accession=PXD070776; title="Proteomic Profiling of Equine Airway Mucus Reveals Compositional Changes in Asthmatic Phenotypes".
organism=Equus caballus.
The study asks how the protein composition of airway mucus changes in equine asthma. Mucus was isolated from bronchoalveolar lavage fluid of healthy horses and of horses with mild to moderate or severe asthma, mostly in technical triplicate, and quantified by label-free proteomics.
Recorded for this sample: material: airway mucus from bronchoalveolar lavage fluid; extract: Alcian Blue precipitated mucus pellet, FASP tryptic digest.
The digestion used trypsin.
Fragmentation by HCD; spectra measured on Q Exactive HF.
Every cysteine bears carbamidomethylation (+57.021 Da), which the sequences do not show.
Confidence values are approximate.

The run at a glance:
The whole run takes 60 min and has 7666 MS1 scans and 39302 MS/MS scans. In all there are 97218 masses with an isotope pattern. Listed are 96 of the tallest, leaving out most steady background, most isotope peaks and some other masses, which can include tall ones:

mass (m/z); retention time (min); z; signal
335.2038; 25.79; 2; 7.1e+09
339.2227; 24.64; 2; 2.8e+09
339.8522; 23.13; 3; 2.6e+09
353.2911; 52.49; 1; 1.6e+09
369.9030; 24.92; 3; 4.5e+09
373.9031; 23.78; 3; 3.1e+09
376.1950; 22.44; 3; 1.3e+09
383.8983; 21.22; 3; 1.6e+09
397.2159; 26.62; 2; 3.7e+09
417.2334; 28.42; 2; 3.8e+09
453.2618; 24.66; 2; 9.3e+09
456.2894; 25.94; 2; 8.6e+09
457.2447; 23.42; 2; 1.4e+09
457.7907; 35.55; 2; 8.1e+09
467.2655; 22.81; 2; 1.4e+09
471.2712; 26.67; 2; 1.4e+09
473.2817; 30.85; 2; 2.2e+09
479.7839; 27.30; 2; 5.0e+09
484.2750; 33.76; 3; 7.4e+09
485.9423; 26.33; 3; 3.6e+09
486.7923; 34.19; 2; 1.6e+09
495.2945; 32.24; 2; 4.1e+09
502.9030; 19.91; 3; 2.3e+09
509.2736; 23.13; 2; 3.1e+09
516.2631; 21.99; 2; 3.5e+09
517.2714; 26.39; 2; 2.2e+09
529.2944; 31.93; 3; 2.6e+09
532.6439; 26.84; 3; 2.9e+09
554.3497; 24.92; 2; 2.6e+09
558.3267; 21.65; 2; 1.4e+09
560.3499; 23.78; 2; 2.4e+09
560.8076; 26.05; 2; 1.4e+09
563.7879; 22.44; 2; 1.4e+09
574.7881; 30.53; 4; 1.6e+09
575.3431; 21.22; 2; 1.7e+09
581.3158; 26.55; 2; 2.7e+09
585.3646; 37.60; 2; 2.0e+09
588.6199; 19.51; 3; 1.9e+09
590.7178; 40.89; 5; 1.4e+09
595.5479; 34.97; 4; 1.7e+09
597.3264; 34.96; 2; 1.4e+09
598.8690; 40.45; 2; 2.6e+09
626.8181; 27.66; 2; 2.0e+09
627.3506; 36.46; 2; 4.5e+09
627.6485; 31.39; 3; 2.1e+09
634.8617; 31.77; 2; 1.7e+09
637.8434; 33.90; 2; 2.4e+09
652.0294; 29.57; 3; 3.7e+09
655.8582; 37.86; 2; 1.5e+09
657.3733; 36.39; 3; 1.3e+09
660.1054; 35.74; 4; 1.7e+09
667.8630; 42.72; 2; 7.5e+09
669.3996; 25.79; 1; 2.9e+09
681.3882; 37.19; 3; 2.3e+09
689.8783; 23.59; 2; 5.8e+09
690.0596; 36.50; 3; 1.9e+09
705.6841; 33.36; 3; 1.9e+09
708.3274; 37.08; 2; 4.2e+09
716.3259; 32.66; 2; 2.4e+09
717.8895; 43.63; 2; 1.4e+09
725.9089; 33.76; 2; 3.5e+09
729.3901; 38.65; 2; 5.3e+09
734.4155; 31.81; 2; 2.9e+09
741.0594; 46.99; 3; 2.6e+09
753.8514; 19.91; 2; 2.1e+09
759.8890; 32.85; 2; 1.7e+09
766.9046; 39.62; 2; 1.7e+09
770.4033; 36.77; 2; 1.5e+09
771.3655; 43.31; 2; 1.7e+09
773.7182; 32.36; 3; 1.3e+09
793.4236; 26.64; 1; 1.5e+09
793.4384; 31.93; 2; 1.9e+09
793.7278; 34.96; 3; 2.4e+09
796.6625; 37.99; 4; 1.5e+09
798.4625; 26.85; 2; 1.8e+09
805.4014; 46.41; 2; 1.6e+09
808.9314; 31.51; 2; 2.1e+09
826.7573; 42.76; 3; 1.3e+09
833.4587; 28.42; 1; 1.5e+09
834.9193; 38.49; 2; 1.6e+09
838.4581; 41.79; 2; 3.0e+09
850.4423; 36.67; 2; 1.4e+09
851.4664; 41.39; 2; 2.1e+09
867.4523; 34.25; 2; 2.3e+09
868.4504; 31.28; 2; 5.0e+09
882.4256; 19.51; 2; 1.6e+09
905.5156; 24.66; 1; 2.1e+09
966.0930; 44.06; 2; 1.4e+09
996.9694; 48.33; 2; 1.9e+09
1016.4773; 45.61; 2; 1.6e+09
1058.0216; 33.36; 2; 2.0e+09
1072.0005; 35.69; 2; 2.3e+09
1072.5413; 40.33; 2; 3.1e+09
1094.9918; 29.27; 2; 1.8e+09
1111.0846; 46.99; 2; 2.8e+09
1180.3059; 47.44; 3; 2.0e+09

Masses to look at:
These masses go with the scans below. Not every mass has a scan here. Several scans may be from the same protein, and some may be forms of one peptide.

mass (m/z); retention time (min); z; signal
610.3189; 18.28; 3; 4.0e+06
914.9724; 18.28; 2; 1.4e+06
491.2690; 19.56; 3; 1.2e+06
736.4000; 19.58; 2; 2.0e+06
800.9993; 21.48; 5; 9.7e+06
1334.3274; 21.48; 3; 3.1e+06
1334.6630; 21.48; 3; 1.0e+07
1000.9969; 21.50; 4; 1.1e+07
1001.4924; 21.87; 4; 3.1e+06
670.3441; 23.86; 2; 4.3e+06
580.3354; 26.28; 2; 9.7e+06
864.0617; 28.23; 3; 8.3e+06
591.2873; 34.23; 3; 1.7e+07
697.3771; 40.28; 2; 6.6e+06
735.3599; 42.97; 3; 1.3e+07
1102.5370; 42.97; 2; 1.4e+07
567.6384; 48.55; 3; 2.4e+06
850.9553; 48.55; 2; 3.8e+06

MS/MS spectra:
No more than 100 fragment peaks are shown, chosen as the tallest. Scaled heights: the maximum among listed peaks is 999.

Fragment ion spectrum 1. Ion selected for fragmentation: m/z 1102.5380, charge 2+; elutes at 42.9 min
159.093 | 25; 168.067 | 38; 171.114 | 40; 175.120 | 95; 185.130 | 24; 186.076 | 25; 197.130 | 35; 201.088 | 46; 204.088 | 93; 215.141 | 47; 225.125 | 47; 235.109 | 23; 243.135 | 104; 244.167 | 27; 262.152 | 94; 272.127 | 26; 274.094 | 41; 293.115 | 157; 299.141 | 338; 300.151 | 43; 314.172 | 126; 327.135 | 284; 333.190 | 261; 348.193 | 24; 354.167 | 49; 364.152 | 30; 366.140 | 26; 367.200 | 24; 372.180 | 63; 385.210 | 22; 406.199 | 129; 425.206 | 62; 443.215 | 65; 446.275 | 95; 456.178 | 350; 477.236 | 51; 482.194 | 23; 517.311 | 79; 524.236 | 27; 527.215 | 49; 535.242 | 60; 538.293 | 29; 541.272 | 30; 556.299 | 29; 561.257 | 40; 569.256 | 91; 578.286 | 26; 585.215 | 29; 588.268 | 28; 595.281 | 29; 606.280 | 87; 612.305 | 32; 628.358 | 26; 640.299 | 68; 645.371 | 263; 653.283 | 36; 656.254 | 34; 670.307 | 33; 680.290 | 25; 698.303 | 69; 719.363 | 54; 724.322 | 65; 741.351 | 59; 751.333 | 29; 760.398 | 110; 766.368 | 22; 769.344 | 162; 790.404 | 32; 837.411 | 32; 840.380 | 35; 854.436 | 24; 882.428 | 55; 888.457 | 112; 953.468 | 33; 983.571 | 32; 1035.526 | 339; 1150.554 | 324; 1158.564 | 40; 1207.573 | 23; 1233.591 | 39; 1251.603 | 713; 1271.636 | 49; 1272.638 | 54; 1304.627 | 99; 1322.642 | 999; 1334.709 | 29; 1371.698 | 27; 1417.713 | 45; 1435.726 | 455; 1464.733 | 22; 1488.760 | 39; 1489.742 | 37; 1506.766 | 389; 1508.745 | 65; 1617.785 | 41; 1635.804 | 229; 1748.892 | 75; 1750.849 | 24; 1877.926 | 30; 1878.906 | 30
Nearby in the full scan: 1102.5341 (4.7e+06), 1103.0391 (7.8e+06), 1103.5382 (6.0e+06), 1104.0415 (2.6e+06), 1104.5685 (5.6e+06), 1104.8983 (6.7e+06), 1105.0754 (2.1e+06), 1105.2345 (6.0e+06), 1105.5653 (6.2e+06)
Likeliest peptide: YYELEALATDFQDQAIASR
Confidence in the match: very high, 99%
Runners-up: -
Protein: Corticosteroid-binding globulin (SERPINA6, F7DRS2)
Ions assigned:
mz,ion
175.120,y1
185.130,int. AL
201.088,int. EA
215.141,int. EL-CO
225.125,int. EL-H2O
243.135,int. EL
262.152,y2
293.115,int. YE
299.141,a2
314.172,int. LEA
327.135,b2
333.190,y3
354.167,int. ELE-H2O
364.152,int. TDF
372.180,int. ELE
385.210,int. EALA
406.199,int. YEL
443.215,int. ELEA
446.275,y4
456.178,b3
517.311,y5
535.242,int. YELE
645.371,y6
670.307,a5
680.290,b5-H2O
698.303,b5
741.351,a6
751.333,b6-H2O
760.398,y7
769.344,b6
854.436,a7
882.428,b7
888.457,y8
953.468,b8
1035.526,y9
1150.554,y10
1233.591,y11-H2O
1251.603,y11
1304.627,y12-H2O
1322.642,y12
1417.713,y13-H2O
1435.726,y13
1488.760,y14-H2O
1489.742,y14-NH3
1506.766,y14
1617.785,y15-H2O
1635.804,y15
1748.892,y16
1877.926,y17

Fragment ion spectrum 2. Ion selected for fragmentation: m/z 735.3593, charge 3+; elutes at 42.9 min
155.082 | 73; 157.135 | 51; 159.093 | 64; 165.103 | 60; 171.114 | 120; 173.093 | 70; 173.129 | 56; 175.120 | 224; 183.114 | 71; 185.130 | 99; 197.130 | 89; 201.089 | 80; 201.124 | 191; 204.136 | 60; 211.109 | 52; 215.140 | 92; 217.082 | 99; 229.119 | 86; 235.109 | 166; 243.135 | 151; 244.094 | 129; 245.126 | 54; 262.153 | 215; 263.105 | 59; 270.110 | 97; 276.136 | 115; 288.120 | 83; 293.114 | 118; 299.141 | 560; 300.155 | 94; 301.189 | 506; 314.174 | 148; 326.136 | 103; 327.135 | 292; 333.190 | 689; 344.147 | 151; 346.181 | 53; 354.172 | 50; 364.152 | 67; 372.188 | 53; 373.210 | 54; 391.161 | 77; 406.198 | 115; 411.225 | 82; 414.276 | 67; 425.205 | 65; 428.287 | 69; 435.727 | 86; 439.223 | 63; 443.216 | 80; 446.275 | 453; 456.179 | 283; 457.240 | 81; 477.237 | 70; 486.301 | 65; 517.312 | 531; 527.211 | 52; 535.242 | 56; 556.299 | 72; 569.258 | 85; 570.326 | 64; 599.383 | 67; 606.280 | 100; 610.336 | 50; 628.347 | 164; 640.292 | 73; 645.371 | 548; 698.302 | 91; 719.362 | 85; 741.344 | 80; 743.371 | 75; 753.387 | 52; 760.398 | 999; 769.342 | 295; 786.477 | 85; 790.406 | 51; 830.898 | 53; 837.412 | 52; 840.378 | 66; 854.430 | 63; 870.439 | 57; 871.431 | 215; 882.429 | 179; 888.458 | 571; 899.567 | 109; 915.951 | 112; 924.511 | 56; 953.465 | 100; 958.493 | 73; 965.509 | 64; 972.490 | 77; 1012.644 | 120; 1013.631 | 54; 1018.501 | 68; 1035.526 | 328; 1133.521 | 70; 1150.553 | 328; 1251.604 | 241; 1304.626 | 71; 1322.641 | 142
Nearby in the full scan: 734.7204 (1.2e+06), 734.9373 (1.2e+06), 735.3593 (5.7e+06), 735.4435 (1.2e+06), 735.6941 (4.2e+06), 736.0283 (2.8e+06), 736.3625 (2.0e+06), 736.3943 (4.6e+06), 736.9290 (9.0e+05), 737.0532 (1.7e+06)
Same neutral mass as scan 1, in a different charge state and at about the same time. The peaks in common include that scan's y5, y6, y7, y8, y9, y10, y11 and y12.
Likeliest peptide: YYELEALATDFQDQAIASR
Confidence in the match: very high, 99%
Runners-up: -
Protein: Corticosteroid-binding globulin (SERPINA6, F7DRS2)
Ions assigned:
mz,ion
155.082,int. AT-H2O
157.135,int. AL-CO
173.093,int. AT
175.120,y1
185.130,int. AL
201.089,int. EA
215.140,int. EL-CO
217.082,int. TD
235.109,int. DF-CO
243.135,int. EL
244.094,int. QD
245.126,y2-NH3
262.153,y2
263.105,int. DF
270.110,int. ATD-H2O
276.136,int. FQ
288.120,int. ATD
293.114,int. YE
299.141,a2
314.174,int. LEA
327.135,b2
333.190,y3
364.152,int. TDF
372.188,y7-NH3(2+)
391.161,int. DFQ
406.198,int. YEL
435.727,y8-H2O(2+)
443.216,int. ELEA
446.275,y4
456.179,b3
517.312,y5
535.242,int. YELE
569.258,b4
628.347,y6-NH3
645.371,y6
698.302,b5
741.344,a6
743.371,y7-NH3
760.398,y7
769.342,b6
854.430,a7
871.431,y8-NH3
882.429,b7
888.458,y8
953.465,b8
1018.501,y9-NH3
1035.526,y9
1133.521,y10-NH3
1150.553,y10
1251.604,y11
1304.626,y12-H2O
1322.641,y12

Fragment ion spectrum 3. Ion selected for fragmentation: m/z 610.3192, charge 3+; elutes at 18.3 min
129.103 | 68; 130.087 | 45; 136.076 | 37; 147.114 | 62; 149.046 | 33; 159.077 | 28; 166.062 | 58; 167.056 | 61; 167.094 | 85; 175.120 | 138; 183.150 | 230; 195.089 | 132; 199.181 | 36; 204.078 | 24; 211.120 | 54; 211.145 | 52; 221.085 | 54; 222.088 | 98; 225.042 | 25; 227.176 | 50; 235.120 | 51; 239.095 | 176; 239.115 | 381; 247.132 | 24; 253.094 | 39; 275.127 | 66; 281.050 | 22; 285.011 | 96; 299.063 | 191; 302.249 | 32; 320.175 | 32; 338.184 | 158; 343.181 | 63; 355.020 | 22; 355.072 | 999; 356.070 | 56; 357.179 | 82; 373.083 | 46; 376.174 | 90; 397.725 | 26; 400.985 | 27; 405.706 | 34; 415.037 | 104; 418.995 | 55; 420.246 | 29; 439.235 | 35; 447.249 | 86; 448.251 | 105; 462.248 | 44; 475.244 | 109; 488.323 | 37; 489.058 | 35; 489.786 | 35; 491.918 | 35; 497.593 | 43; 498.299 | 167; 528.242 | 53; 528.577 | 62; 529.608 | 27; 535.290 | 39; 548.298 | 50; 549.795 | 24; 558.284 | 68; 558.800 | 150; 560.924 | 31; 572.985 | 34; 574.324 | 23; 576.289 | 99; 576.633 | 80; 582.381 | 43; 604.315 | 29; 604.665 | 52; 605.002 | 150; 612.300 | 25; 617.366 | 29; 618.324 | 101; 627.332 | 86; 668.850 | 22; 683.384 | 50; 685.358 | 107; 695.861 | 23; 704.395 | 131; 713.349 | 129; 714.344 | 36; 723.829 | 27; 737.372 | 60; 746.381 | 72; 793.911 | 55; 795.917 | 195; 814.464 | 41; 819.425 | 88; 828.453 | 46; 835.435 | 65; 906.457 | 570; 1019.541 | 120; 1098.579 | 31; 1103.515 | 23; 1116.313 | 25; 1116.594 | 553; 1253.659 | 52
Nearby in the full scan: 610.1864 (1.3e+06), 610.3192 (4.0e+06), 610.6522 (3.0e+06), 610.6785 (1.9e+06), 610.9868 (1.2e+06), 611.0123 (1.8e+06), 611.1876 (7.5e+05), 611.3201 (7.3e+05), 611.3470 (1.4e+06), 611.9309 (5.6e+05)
Likeliest peptide: THVTHHPISDSEVTLR
Confidence in the match: very high, 99%
Runners-up: -
Protein: MHC class I antigen (Eqca-6, Q38RB4)
Ions assigned:
mz,ion
175.120,y1
183.150,int. PI-CO
211.120,a2
211.145,int. PI
235.120,int. HP
239.115,b2
247.132,int. HH-CO
275.127,int. HH
320.175,b3-H2O
338.184,b3
357.179,b6(2+)
376.174,int. THH
405.706,b7(2+)
439.235,b4
462.248,b8(2+)
475.244,int. HVTH
488.323,y4
548.298,a5
549.795,y10-H2O(2+)
558.284,b5-H2O
558.800,y10(2+)
576.289,b5
576.633,y15(3+)
604.315,precursor-H2O(3+)
617.366,y5
618.324,y11-H2O(2+)
627.332,y11(2+)
685.358,a6
695.861,y12(2+)
704.395,y6
713.349,b6
737.372,y13-H2O(2+)
746.381,y13(2+)
795.917,y14(2+)
819.425,y7
906.457,y8
1019.541,y9
1098.579,y10-H2O
1116.594,y10
1253.659,y11

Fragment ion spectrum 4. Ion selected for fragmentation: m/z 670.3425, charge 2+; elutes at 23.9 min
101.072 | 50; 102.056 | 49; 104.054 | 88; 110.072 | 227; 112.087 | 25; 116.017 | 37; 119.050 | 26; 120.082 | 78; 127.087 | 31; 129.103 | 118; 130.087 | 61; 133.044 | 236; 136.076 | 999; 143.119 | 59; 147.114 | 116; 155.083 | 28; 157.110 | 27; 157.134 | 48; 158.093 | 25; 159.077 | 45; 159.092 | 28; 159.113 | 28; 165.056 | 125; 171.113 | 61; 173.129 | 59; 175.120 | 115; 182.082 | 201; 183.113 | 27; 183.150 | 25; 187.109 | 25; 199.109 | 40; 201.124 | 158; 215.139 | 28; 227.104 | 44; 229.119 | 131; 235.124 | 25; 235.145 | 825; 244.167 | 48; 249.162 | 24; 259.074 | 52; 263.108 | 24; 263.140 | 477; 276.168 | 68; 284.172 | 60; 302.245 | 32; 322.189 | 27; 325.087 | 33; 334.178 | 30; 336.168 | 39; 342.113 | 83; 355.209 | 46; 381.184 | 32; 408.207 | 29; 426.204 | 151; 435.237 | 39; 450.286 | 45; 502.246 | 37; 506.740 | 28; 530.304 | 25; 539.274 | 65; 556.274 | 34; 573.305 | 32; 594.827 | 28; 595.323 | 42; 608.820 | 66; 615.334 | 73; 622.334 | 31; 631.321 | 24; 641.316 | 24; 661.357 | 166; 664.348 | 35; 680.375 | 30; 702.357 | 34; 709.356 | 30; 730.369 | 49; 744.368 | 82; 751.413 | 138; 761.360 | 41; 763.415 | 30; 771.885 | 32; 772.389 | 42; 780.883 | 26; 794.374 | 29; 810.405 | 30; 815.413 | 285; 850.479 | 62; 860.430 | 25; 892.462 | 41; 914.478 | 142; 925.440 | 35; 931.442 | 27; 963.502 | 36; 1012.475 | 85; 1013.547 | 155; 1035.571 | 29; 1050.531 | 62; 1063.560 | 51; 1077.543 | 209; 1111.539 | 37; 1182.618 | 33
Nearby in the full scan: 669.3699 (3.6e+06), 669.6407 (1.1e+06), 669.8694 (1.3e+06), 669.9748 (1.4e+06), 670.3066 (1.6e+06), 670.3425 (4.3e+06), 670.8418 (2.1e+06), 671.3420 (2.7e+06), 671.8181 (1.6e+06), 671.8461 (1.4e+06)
Likeliest peptide: YVYVAELM[+15.9949]AHK
Confidence in the match: very high, 99%
Runners-up: -
Protein: Paraoxonase (PON1, F7DTV1)
Ions assigned:
mz,ion
102.056,Imm-E
104.054,Imm-M
110.072,Imm-H
129.103,y1-H2O
130.087,y1-NH3
136.076,Imm-Y
143.119,int. VA-CO
147.114,y1
171.113,int. VA
235.145,a2
263.140,b2
284.172,y2
334.178,int. YVA
355.209,y3
408.207,y7(2+)
426.204,b3
502.246,y4
539.274,y9(2+)
615.334,y5
680.375,y6-CH4SO
744.368,y6
751.413,y7-CH4SO
815.413,y7
850.479,y8-CH4SO
914.478,y8
1013.547,y9-CH4SO
1077.543,y9

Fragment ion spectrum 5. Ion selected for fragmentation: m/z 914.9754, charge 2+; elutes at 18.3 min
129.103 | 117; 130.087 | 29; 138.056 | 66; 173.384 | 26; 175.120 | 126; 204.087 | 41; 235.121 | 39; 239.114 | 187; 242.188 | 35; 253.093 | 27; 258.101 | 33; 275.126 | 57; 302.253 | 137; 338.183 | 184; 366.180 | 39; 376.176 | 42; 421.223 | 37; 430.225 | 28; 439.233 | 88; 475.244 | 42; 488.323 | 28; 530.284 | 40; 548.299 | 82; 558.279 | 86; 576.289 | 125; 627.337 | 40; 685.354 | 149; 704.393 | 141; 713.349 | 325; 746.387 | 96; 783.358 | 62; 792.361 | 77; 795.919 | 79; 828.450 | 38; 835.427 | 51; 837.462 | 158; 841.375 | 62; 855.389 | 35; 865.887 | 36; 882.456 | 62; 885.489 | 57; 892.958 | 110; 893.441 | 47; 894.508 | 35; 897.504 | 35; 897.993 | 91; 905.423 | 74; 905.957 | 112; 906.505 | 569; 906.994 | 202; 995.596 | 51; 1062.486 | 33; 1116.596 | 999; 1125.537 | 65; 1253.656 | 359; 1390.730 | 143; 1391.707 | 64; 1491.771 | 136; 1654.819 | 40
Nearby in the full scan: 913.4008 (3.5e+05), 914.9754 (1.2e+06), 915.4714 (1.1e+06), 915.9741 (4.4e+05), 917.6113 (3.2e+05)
The same neutral mass as scan 3, at another charge and at about the same time. Recurring here: scan 3's y1, y4, y6, y10, y11, y11(2+), y13(2+) and y14(2+).
Likeliest peptide: THVTHHPISDSEVTLR
Confidence in the match: very high, 99%
Runners-up: -
Protein: MHC class I antigen (Eqca-6, Q38RB4)
Ions assigned:
mz,ion
175.120,y1
235.121,int. HP
239.114,b2
275.126,int. HH
338.183,b3
376.176,int. THH
421.223,b4-H2O
439.233,b4
475.244,int. HVTH
488.323,y4
548.299,a5
558.279,b5-H2O
576.289,b5
627.337,y11(2+)
685.354,a6
704.393,y6
713.349,b6
746.387,y13(2+)
795.919,y14(2+)
905.957,precursor-H2O(2+)
1116.596,y10
1125.537,b10
1253.656,y11
1390.730,y12
1491.771,y13
1654.819,b15

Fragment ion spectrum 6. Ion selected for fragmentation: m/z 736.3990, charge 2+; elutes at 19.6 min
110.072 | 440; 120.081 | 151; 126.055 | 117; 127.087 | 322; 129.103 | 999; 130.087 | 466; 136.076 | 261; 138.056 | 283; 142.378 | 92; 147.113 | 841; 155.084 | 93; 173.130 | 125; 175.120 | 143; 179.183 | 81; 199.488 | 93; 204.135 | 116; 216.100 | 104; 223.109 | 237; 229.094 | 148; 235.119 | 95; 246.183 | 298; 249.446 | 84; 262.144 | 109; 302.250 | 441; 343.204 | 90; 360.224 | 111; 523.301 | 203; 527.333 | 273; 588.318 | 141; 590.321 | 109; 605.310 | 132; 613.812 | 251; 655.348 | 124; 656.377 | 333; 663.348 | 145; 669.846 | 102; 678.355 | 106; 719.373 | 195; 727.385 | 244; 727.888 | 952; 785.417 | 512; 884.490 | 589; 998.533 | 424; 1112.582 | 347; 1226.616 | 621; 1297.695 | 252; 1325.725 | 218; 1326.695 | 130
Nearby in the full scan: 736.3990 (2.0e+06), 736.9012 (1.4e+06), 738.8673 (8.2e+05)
Likeliest peptide: RVSAIEEVNNNVK
Confidence in the match: very high, 99%
Runners-up: -
Protein: Golgi associated, gamma adaptin ear containing, ARF binding protein 1 (GGA1, A0A3Q2H2W1)
Ions assigned:
mz,ion
129.103,y1-H2O
130.087,y1-NH3
147.113,y1
229.094,int. NN
246.183,y2
360.224,y3
527.333,b5
588.318,y5
613.812,b11(2+)
656.377,b6
663.348,b12(2+)
727.888,precursor-NH3(2+)
785.417,b7
884.490,b8
998.533,b9
1112.582,b10
1226.616,b11
1297.695,y12-H2O

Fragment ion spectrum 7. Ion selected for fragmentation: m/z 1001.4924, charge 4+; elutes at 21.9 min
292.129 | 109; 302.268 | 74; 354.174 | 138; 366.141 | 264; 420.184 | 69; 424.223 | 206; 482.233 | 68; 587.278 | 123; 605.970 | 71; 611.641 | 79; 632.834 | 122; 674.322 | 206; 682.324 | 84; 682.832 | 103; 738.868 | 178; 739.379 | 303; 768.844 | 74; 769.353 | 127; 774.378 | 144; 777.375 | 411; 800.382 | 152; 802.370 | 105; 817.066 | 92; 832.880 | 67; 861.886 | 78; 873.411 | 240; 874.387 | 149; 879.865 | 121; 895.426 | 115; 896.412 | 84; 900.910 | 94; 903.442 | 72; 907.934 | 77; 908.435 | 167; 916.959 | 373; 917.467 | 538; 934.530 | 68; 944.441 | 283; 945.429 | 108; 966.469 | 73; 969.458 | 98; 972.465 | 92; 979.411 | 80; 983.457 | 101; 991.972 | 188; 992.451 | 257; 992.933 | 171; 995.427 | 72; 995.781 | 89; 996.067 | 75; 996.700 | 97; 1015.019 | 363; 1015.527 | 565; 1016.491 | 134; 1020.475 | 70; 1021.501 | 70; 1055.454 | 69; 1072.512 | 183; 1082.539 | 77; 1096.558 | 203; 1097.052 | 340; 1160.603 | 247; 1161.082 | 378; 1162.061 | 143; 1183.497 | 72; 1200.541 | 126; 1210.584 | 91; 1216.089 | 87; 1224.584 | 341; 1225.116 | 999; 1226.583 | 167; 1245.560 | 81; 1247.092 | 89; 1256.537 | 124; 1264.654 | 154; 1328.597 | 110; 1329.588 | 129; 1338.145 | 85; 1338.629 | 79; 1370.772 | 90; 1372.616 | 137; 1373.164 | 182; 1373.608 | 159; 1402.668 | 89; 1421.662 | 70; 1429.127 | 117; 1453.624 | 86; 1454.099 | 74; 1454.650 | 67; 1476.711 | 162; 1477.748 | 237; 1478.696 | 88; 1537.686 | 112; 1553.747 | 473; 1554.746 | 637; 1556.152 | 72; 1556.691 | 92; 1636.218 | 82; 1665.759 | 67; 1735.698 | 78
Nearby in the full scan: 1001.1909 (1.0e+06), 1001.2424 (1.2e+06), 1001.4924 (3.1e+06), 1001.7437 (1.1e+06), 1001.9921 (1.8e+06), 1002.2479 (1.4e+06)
Likeliest peptide: RPQEQQQPPHHIPTSAPVYQ[+0.9840]QPQQQQAAQSYGGYK selected as M+1
Confidence in the match: low, 45%
Runners-up: RPQEQQQPPHHIPTSAPVYQQ[+0.9840]PQQQQAAQSYGGYK selected as M+1 (very low, 30%); RPQEQQQPPHHIPTSAPVYQQPQQQQAAQSYGGYK selected as M+2 (very low, 5%)
The extra dalton could be deamidation or an isotope peak.
Protein: LIM and SH3 domain protein 1 (LASP1, A0A3Q2HWA0)
Ions assigned (first sequence):
mz,ion
354.174,int. QQP
424.223,y4
482.233,int. QQQP
587.278,y5
611.641,b16(3+)
674.322,y6
682.324,b11(2+)
682.832,b11(2+)+i
738.868,b12(2+)
768.844,y14-NH3(2+)
774.378,b20(3+)
777.375,y14(2+)
802.370,y7
817.066,b21(3+)
832.880,y15-NH3(2+)
873.411,y8
895.426,b7
908.435,b16-NH3(2+)
916.959,b16(2+)
917.467,b16(2+)+i
944.441,y9
1015.019,b18(2+)
1015.527,b18(2+)+i
1072.512,y10
1096.558,b19(2+)
1097.052,b19(2+)+i
1161.082,b20(2+)
1200.541,y11
1216.089,b21-H2O(2+)
1225.116,b21(2+)
1226.583,b10
1328.597,y12
1553.747,y14
1554.746,y14+i

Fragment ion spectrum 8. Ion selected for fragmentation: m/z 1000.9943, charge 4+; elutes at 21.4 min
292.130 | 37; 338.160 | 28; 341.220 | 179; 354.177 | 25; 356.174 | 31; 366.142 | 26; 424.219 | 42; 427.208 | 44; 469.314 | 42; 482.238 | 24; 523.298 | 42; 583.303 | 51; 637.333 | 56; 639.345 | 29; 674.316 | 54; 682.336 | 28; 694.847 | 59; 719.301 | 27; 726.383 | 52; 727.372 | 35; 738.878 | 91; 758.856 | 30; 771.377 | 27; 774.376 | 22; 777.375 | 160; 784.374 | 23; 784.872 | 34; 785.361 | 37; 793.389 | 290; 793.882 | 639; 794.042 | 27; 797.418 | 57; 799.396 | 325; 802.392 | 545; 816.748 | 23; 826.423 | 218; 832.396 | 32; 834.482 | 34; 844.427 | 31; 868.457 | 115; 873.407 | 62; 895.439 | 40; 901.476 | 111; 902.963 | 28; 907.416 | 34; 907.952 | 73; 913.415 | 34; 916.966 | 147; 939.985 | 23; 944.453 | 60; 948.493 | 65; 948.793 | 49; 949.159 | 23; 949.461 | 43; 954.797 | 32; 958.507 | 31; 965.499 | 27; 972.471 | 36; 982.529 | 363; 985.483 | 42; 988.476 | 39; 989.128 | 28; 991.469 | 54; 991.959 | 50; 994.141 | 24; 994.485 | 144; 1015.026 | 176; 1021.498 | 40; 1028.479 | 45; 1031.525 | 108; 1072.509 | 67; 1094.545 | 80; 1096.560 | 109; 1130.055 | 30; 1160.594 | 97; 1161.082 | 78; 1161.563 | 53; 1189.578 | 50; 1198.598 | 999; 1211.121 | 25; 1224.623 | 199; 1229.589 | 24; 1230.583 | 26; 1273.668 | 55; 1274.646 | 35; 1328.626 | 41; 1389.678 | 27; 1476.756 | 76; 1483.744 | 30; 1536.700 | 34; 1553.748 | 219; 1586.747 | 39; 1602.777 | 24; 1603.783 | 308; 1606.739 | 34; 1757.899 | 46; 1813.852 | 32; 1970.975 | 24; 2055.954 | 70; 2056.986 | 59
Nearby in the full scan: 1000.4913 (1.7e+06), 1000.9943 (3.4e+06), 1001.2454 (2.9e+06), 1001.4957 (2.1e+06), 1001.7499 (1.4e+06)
Likeliest peptide: RPQEQQQPPHHIPTSAPVYQQPQQQQAAQSYGGYK
Confidence in the match: high, 90%
Runners-up: -
Protein: LIM and SH3 domain protein 1 (LASP1, A0A3Q2HWA0)
Ions assigned:
mz,ion
354.177,int. QQP
424.219,y4
482.238,int. QQQP
674.316,y6
682.336,b11(2+)
738.878,b12(2+)
777.375,y14(2+)
784.374,y7-H2O
785.361,y7-NH3
802.392,y7
816.748,b21(3+)
832.396,y15-H2O(2+)
873.407,y8
895.439,b7
907.952,b16-H2O(2+)
916.966,b16(2+)
944.453,y9
965.499,b17(2+)
1015.026,b18(2+)
1072.509,y10
1096.560,b19(2+)
1160.594,b20(2+)
1224.623,b21(2+)
1328.626,y12
1476.756,b12
1536.700,y14-NH3
1553.748,y14

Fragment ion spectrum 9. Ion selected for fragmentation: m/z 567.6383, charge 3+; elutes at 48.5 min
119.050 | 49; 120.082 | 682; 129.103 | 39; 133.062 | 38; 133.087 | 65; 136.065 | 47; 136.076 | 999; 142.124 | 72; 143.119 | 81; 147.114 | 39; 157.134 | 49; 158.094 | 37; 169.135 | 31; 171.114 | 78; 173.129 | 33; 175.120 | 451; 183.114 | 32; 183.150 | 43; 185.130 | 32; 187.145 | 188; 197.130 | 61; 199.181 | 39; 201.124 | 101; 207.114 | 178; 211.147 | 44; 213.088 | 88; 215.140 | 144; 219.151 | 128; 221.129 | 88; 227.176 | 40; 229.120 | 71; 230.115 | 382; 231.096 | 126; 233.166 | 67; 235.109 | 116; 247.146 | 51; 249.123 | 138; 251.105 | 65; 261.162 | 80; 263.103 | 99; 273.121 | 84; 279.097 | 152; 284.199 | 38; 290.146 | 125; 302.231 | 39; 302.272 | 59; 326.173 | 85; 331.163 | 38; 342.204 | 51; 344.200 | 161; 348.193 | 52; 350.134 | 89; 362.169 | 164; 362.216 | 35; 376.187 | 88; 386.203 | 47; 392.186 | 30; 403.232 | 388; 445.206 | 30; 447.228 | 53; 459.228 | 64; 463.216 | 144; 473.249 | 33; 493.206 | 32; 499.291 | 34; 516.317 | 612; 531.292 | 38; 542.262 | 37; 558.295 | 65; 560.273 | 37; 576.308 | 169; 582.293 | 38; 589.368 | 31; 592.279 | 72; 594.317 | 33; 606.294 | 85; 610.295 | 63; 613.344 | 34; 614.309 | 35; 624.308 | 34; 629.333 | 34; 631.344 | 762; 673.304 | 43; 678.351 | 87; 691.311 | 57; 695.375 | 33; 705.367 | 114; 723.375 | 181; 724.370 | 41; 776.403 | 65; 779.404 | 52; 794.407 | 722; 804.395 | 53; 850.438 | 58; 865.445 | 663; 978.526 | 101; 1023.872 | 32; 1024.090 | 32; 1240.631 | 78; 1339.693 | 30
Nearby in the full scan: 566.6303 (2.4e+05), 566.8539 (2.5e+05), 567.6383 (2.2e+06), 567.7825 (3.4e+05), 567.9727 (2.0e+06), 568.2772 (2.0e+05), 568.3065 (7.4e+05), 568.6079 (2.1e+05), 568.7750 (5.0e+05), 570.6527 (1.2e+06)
Likeliest peptide: ITFVDFLAYDLLDR
Confidence in the match: very high, 99%
Runners-up: -
Protein: Glutathione S-transferase (F6Z2I7)
Ions assigned:
mz,ion
120.082,Imm-F
136.076,Imm-Y
157.134,int. LA-CO
158.094,y1-NH3
175.120,y1
185.130,int. LA
187.145,a2
197.130,b2-H2O
199.181,int. LL-CO
201.124,int. DL-CO
207.114,int. AY-CO
215.140,b2
219.151,int. FV-CO
221.129,int. TF-CO
227.176,int. LL
229.120,int. DL
233.166,int. FL-CO
235.109,int. AY
247.146,int. FV
249.123,int. TF
251.105,int. YD-CO
261.162,int. FL
263.103,int. DF
273.121,y2-NH3
279.097,int. YD
290.146,y2
342.204,int. DLL
344.200,b3-H2O
348.193,int. TFV
350.134,int. AYD
376.187,int. DFL
386.203,y3-NH3
392.186,int. YDL
403.232,y3
447.228,int. DFLA
499.291,y4-NH3
516.317,y4
558.295,b5-H2O
576.308,b5
631.344,y5
695.375,a6
705.367,b6-H2O
723.375,b6
776.403,y6-H2O
794.407,y6
865.445,y7
978.526,y8
1240.631,y10
1339.693,y11

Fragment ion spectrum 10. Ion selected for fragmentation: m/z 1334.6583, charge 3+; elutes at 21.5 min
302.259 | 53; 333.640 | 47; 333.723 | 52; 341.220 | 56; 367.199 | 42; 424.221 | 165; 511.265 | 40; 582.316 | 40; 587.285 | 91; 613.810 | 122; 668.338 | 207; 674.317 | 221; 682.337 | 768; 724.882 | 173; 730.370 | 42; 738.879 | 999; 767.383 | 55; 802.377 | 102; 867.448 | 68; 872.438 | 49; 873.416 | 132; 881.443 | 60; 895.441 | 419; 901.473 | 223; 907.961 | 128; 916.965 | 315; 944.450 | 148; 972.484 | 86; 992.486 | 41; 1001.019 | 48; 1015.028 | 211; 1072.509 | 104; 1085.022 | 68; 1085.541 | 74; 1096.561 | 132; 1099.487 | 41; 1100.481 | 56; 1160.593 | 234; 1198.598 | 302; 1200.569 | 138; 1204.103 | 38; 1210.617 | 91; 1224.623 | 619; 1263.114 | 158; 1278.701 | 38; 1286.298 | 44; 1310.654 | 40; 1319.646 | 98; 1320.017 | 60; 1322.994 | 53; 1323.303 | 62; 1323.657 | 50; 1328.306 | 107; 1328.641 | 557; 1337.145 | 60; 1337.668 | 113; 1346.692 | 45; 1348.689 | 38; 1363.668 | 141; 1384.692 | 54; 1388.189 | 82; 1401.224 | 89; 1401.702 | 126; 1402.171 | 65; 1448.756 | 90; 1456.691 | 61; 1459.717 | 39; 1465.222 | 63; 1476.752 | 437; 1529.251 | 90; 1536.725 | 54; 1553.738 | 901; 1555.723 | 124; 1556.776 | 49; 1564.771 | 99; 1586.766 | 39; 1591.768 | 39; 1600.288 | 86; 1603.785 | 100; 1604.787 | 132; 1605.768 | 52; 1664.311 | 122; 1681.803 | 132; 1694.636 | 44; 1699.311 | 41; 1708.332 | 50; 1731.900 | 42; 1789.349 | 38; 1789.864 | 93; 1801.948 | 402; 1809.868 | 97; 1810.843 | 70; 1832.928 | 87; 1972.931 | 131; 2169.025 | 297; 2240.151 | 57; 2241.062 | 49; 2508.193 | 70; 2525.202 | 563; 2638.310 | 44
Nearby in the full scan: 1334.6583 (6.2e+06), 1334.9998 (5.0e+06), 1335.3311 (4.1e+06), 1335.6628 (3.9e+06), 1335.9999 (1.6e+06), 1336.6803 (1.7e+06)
Likeliest peptide: RPQEQQQPPHHIPTSAPVYQQPQQQQAAQSYGGYK selected as M+1
Confidence in the match: very high, 99%
Runners-up: -
Protein: LIM and SH3 domain protein 1 (LASP1, A0A3Q2HWA0)
Ions assigned:
mz,ion
367.199,y3
424.221,y4
511.265,b4
582.316,int. PPHHI
587.285,y5
613.810,b10(2+)
674.317,y6
682.337,b11(2+)
730.370,b12-NH3(2+)
738.879,b12(2+)
767.383,b6
802.377,y7
867.448,a7
872.438,b15-H2O(2+)
873.416,y8
881.443,b15(2+)
895.441,b7
907.961,b16-H2O(2+)
916.965,b16(2+)
944.450,y9
992.486,b8
1015.028,b18(2+)
1072.509,y10
1085.022,y19(2+)
1096.561,b19(2+)
1160.593,b20(2+)
1200.569,y11
1224.623,b21(2+)
1263.114,y23(2+)
1310.654,y24-H2O(2+)
1319.646,y24(2+)
1328.306,precursor-H2O(3+)
1328.641,y12
1363.668,b11
1388.189,y25(2+)
1401.224,b24(2+)
1448.756,a12
1456.691,y13
1459.717,b12-NH3
1465.222,b25(2+)
1476.752,b12
1529.251,b26(2+)
1536.725,y14-NH3
1553.738,y14
1556.776,b13-NH3
1564.771,b27(2+)
1591.768,b28-NH3(2+)
1600.288,b28(2+)
1664.311,b29(2+)
1681.803,y15
1699.311,b30-NH3(2+)
1789.349,b31(2+)
1789.864,b31(2+)+i
1809.868,y16
1832.928,b16
1972.931,y17
2169.025,y19
2508.193,y23-NH3
2525.202,y23
2638.310,y24

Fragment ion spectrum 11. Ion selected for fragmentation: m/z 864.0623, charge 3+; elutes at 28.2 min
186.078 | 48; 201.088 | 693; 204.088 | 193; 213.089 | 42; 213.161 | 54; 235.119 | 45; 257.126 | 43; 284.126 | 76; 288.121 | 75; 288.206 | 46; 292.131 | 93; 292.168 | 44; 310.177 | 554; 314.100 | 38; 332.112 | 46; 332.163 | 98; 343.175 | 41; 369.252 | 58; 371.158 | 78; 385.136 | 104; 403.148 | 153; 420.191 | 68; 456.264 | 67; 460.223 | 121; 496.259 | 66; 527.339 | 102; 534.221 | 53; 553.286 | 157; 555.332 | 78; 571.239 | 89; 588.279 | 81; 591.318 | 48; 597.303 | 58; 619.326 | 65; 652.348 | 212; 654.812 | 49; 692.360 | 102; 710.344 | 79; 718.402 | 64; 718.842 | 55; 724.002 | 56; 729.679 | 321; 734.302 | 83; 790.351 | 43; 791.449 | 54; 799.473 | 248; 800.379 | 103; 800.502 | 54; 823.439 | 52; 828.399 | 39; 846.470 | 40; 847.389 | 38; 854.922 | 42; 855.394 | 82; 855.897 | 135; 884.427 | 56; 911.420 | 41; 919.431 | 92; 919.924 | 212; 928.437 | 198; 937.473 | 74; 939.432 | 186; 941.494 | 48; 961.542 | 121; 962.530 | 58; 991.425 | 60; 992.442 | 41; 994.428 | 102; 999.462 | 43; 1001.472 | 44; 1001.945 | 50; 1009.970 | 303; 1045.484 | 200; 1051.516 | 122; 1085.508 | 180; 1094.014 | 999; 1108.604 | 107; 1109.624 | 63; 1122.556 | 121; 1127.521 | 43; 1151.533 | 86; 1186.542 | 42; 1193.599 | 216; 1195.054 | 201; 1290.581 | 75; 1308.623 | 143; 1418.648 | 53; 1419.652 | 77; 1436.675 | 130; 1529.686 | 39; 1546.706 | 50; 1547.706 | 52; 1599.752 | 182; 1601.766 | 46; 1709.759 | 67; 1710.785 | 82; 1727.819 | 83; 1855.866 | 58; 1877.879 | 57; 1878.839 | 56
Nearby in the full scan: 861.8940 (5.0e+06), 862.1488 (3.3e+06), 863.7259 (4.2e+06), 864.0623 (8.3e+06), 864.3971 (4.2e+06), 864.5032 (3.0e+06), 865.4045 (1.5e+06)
Likeliest peptide: no peptide assigned

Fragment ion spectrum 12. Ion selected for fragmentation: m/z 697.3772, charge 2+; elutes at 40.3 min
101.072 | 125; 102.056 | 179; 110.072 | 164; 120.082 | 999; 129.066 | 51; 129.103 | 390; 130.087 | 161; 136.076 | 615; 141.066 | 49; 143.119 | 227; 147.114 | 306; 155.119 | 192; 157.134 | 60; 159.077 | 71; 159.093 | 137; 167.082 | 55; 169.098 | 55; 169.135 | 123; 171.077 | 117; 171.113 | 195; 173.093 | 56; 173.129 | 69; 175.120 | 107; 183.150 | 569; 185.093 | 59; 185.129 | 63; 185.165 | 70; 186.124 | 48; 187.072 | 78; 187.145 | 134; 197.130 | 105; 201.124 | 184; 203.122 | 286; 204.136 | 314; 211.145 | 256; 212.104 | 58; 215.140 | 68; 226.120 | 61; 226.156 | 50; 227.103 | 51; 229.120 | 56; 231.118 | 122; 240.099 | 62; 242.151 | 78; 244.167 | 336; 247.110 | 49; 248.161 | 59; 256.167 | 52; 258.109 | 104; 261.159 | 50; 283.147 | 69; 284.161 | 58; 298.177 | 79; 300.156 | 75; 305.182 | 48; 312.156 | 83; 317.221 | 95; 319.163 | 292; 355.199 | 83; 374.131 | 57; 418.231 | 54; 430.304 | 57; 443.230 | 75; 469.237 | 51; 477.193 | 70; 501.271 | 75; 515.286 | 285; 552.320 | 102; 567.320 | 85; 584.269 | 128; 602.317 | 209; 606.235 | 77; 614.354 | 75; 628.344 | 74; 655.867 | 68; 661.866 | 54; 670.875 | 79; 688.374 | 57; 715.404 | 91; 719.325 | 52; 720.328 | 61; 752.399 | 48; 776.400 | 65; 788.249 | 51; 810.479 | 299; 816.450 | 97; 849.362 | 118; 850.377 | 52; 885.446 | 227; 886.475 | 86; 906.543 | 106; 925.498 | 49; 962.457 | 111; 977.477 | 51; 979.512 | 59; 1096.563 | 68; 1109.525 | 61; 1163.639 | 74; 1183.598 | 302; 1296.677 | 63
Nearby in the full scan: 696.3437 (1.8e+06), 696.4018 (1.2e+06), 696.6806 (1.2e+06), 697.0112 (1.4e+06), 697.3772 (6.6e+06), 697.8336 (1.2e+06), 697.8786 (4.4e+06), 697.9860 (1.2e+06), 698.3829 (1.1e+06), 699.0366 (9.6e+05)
Likeliest peptide: VMEQTFDLLIGK
Confidence in the match: very high, 99%
Runners-up: -
Protein: Arginase (ARG2, F6XH34)
Ions assigned:
mz,ion
101.072,Imm-Q
102.056,Imm-E
120.082,Imm-F
129.103,y1-H2O
130.087,y1-NH3
147.114,y1
186.124,y2-H2O
203.122,a2
204.136,y2
231.118,b2
317.221,y3
430.304,y4
688.374,precursor-H2O(2+)
906.543,y8
1163.639,y10

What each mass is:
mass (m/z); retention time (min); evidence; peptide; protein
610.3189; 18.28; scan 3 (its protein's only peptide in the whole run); THVTHHPISDSEVTLR; Eqca-6 (rests on one peptide)
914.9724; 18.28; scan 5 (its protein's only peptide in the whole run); THVTHHPISDSEVTLR; Eqca-6 (rests on one peptide)
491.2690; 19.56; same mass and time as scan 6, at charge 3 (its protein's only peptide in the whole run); RVSAIEEVNNNVK; GGA1 (rests on one peptide)
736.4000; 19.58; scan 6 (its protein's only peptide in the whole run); RVSAIEEVNNNVK; GGA1 (rests on one peptide)
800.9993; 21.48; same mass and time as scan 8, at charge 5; RPQEQQQPPHHIPTSAPVYQQPQQQQAAQSYGGYK; LASP1
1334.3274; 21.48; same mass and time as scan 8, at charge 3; RPQEQQQPPHHIPTSAPVYQQPQQQQAAQSYGGYK; LASP1
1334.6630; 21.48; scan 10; RPQEQQQPPHHIPTSAPVYQQPQQQQAAQSYGGYK selected as M+1; LASP1
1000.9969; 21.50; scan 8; RPQEQQQPPHHIPTSAPVYQQPQQQQAAQSYGGYK; LASP1
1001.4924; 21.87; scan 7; RPQEQQQPPHHIPTSAPVYQ[+0.9840]QPQQQQAAQSYGGYK selected as M+1 (uncertain); LASP1
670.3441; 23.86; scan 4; YVYVAELM[+15.9949]AHK; PON1
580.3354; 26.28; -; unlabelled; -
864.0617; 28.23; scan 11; unlabelled; -
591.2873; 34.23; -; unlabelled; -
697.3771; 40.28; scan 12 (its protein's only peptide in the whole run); VMEQTFDLLIGK; ARG2 (rests on one peptide)
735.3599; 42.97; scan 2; YYELEALATDFQDQAIASR; SERPINA6
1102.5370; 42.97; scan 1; YYELEALATDFQDQAIASR; SERPINA6
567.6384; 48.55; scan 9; ITFVDFLAYDLLDR; Glutathione S-transferase (F6Z2I7)
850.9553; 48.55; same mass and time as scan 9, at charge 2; ITFVDFLAYDLLDR; Glutathione S-transferase (F6Z2I7)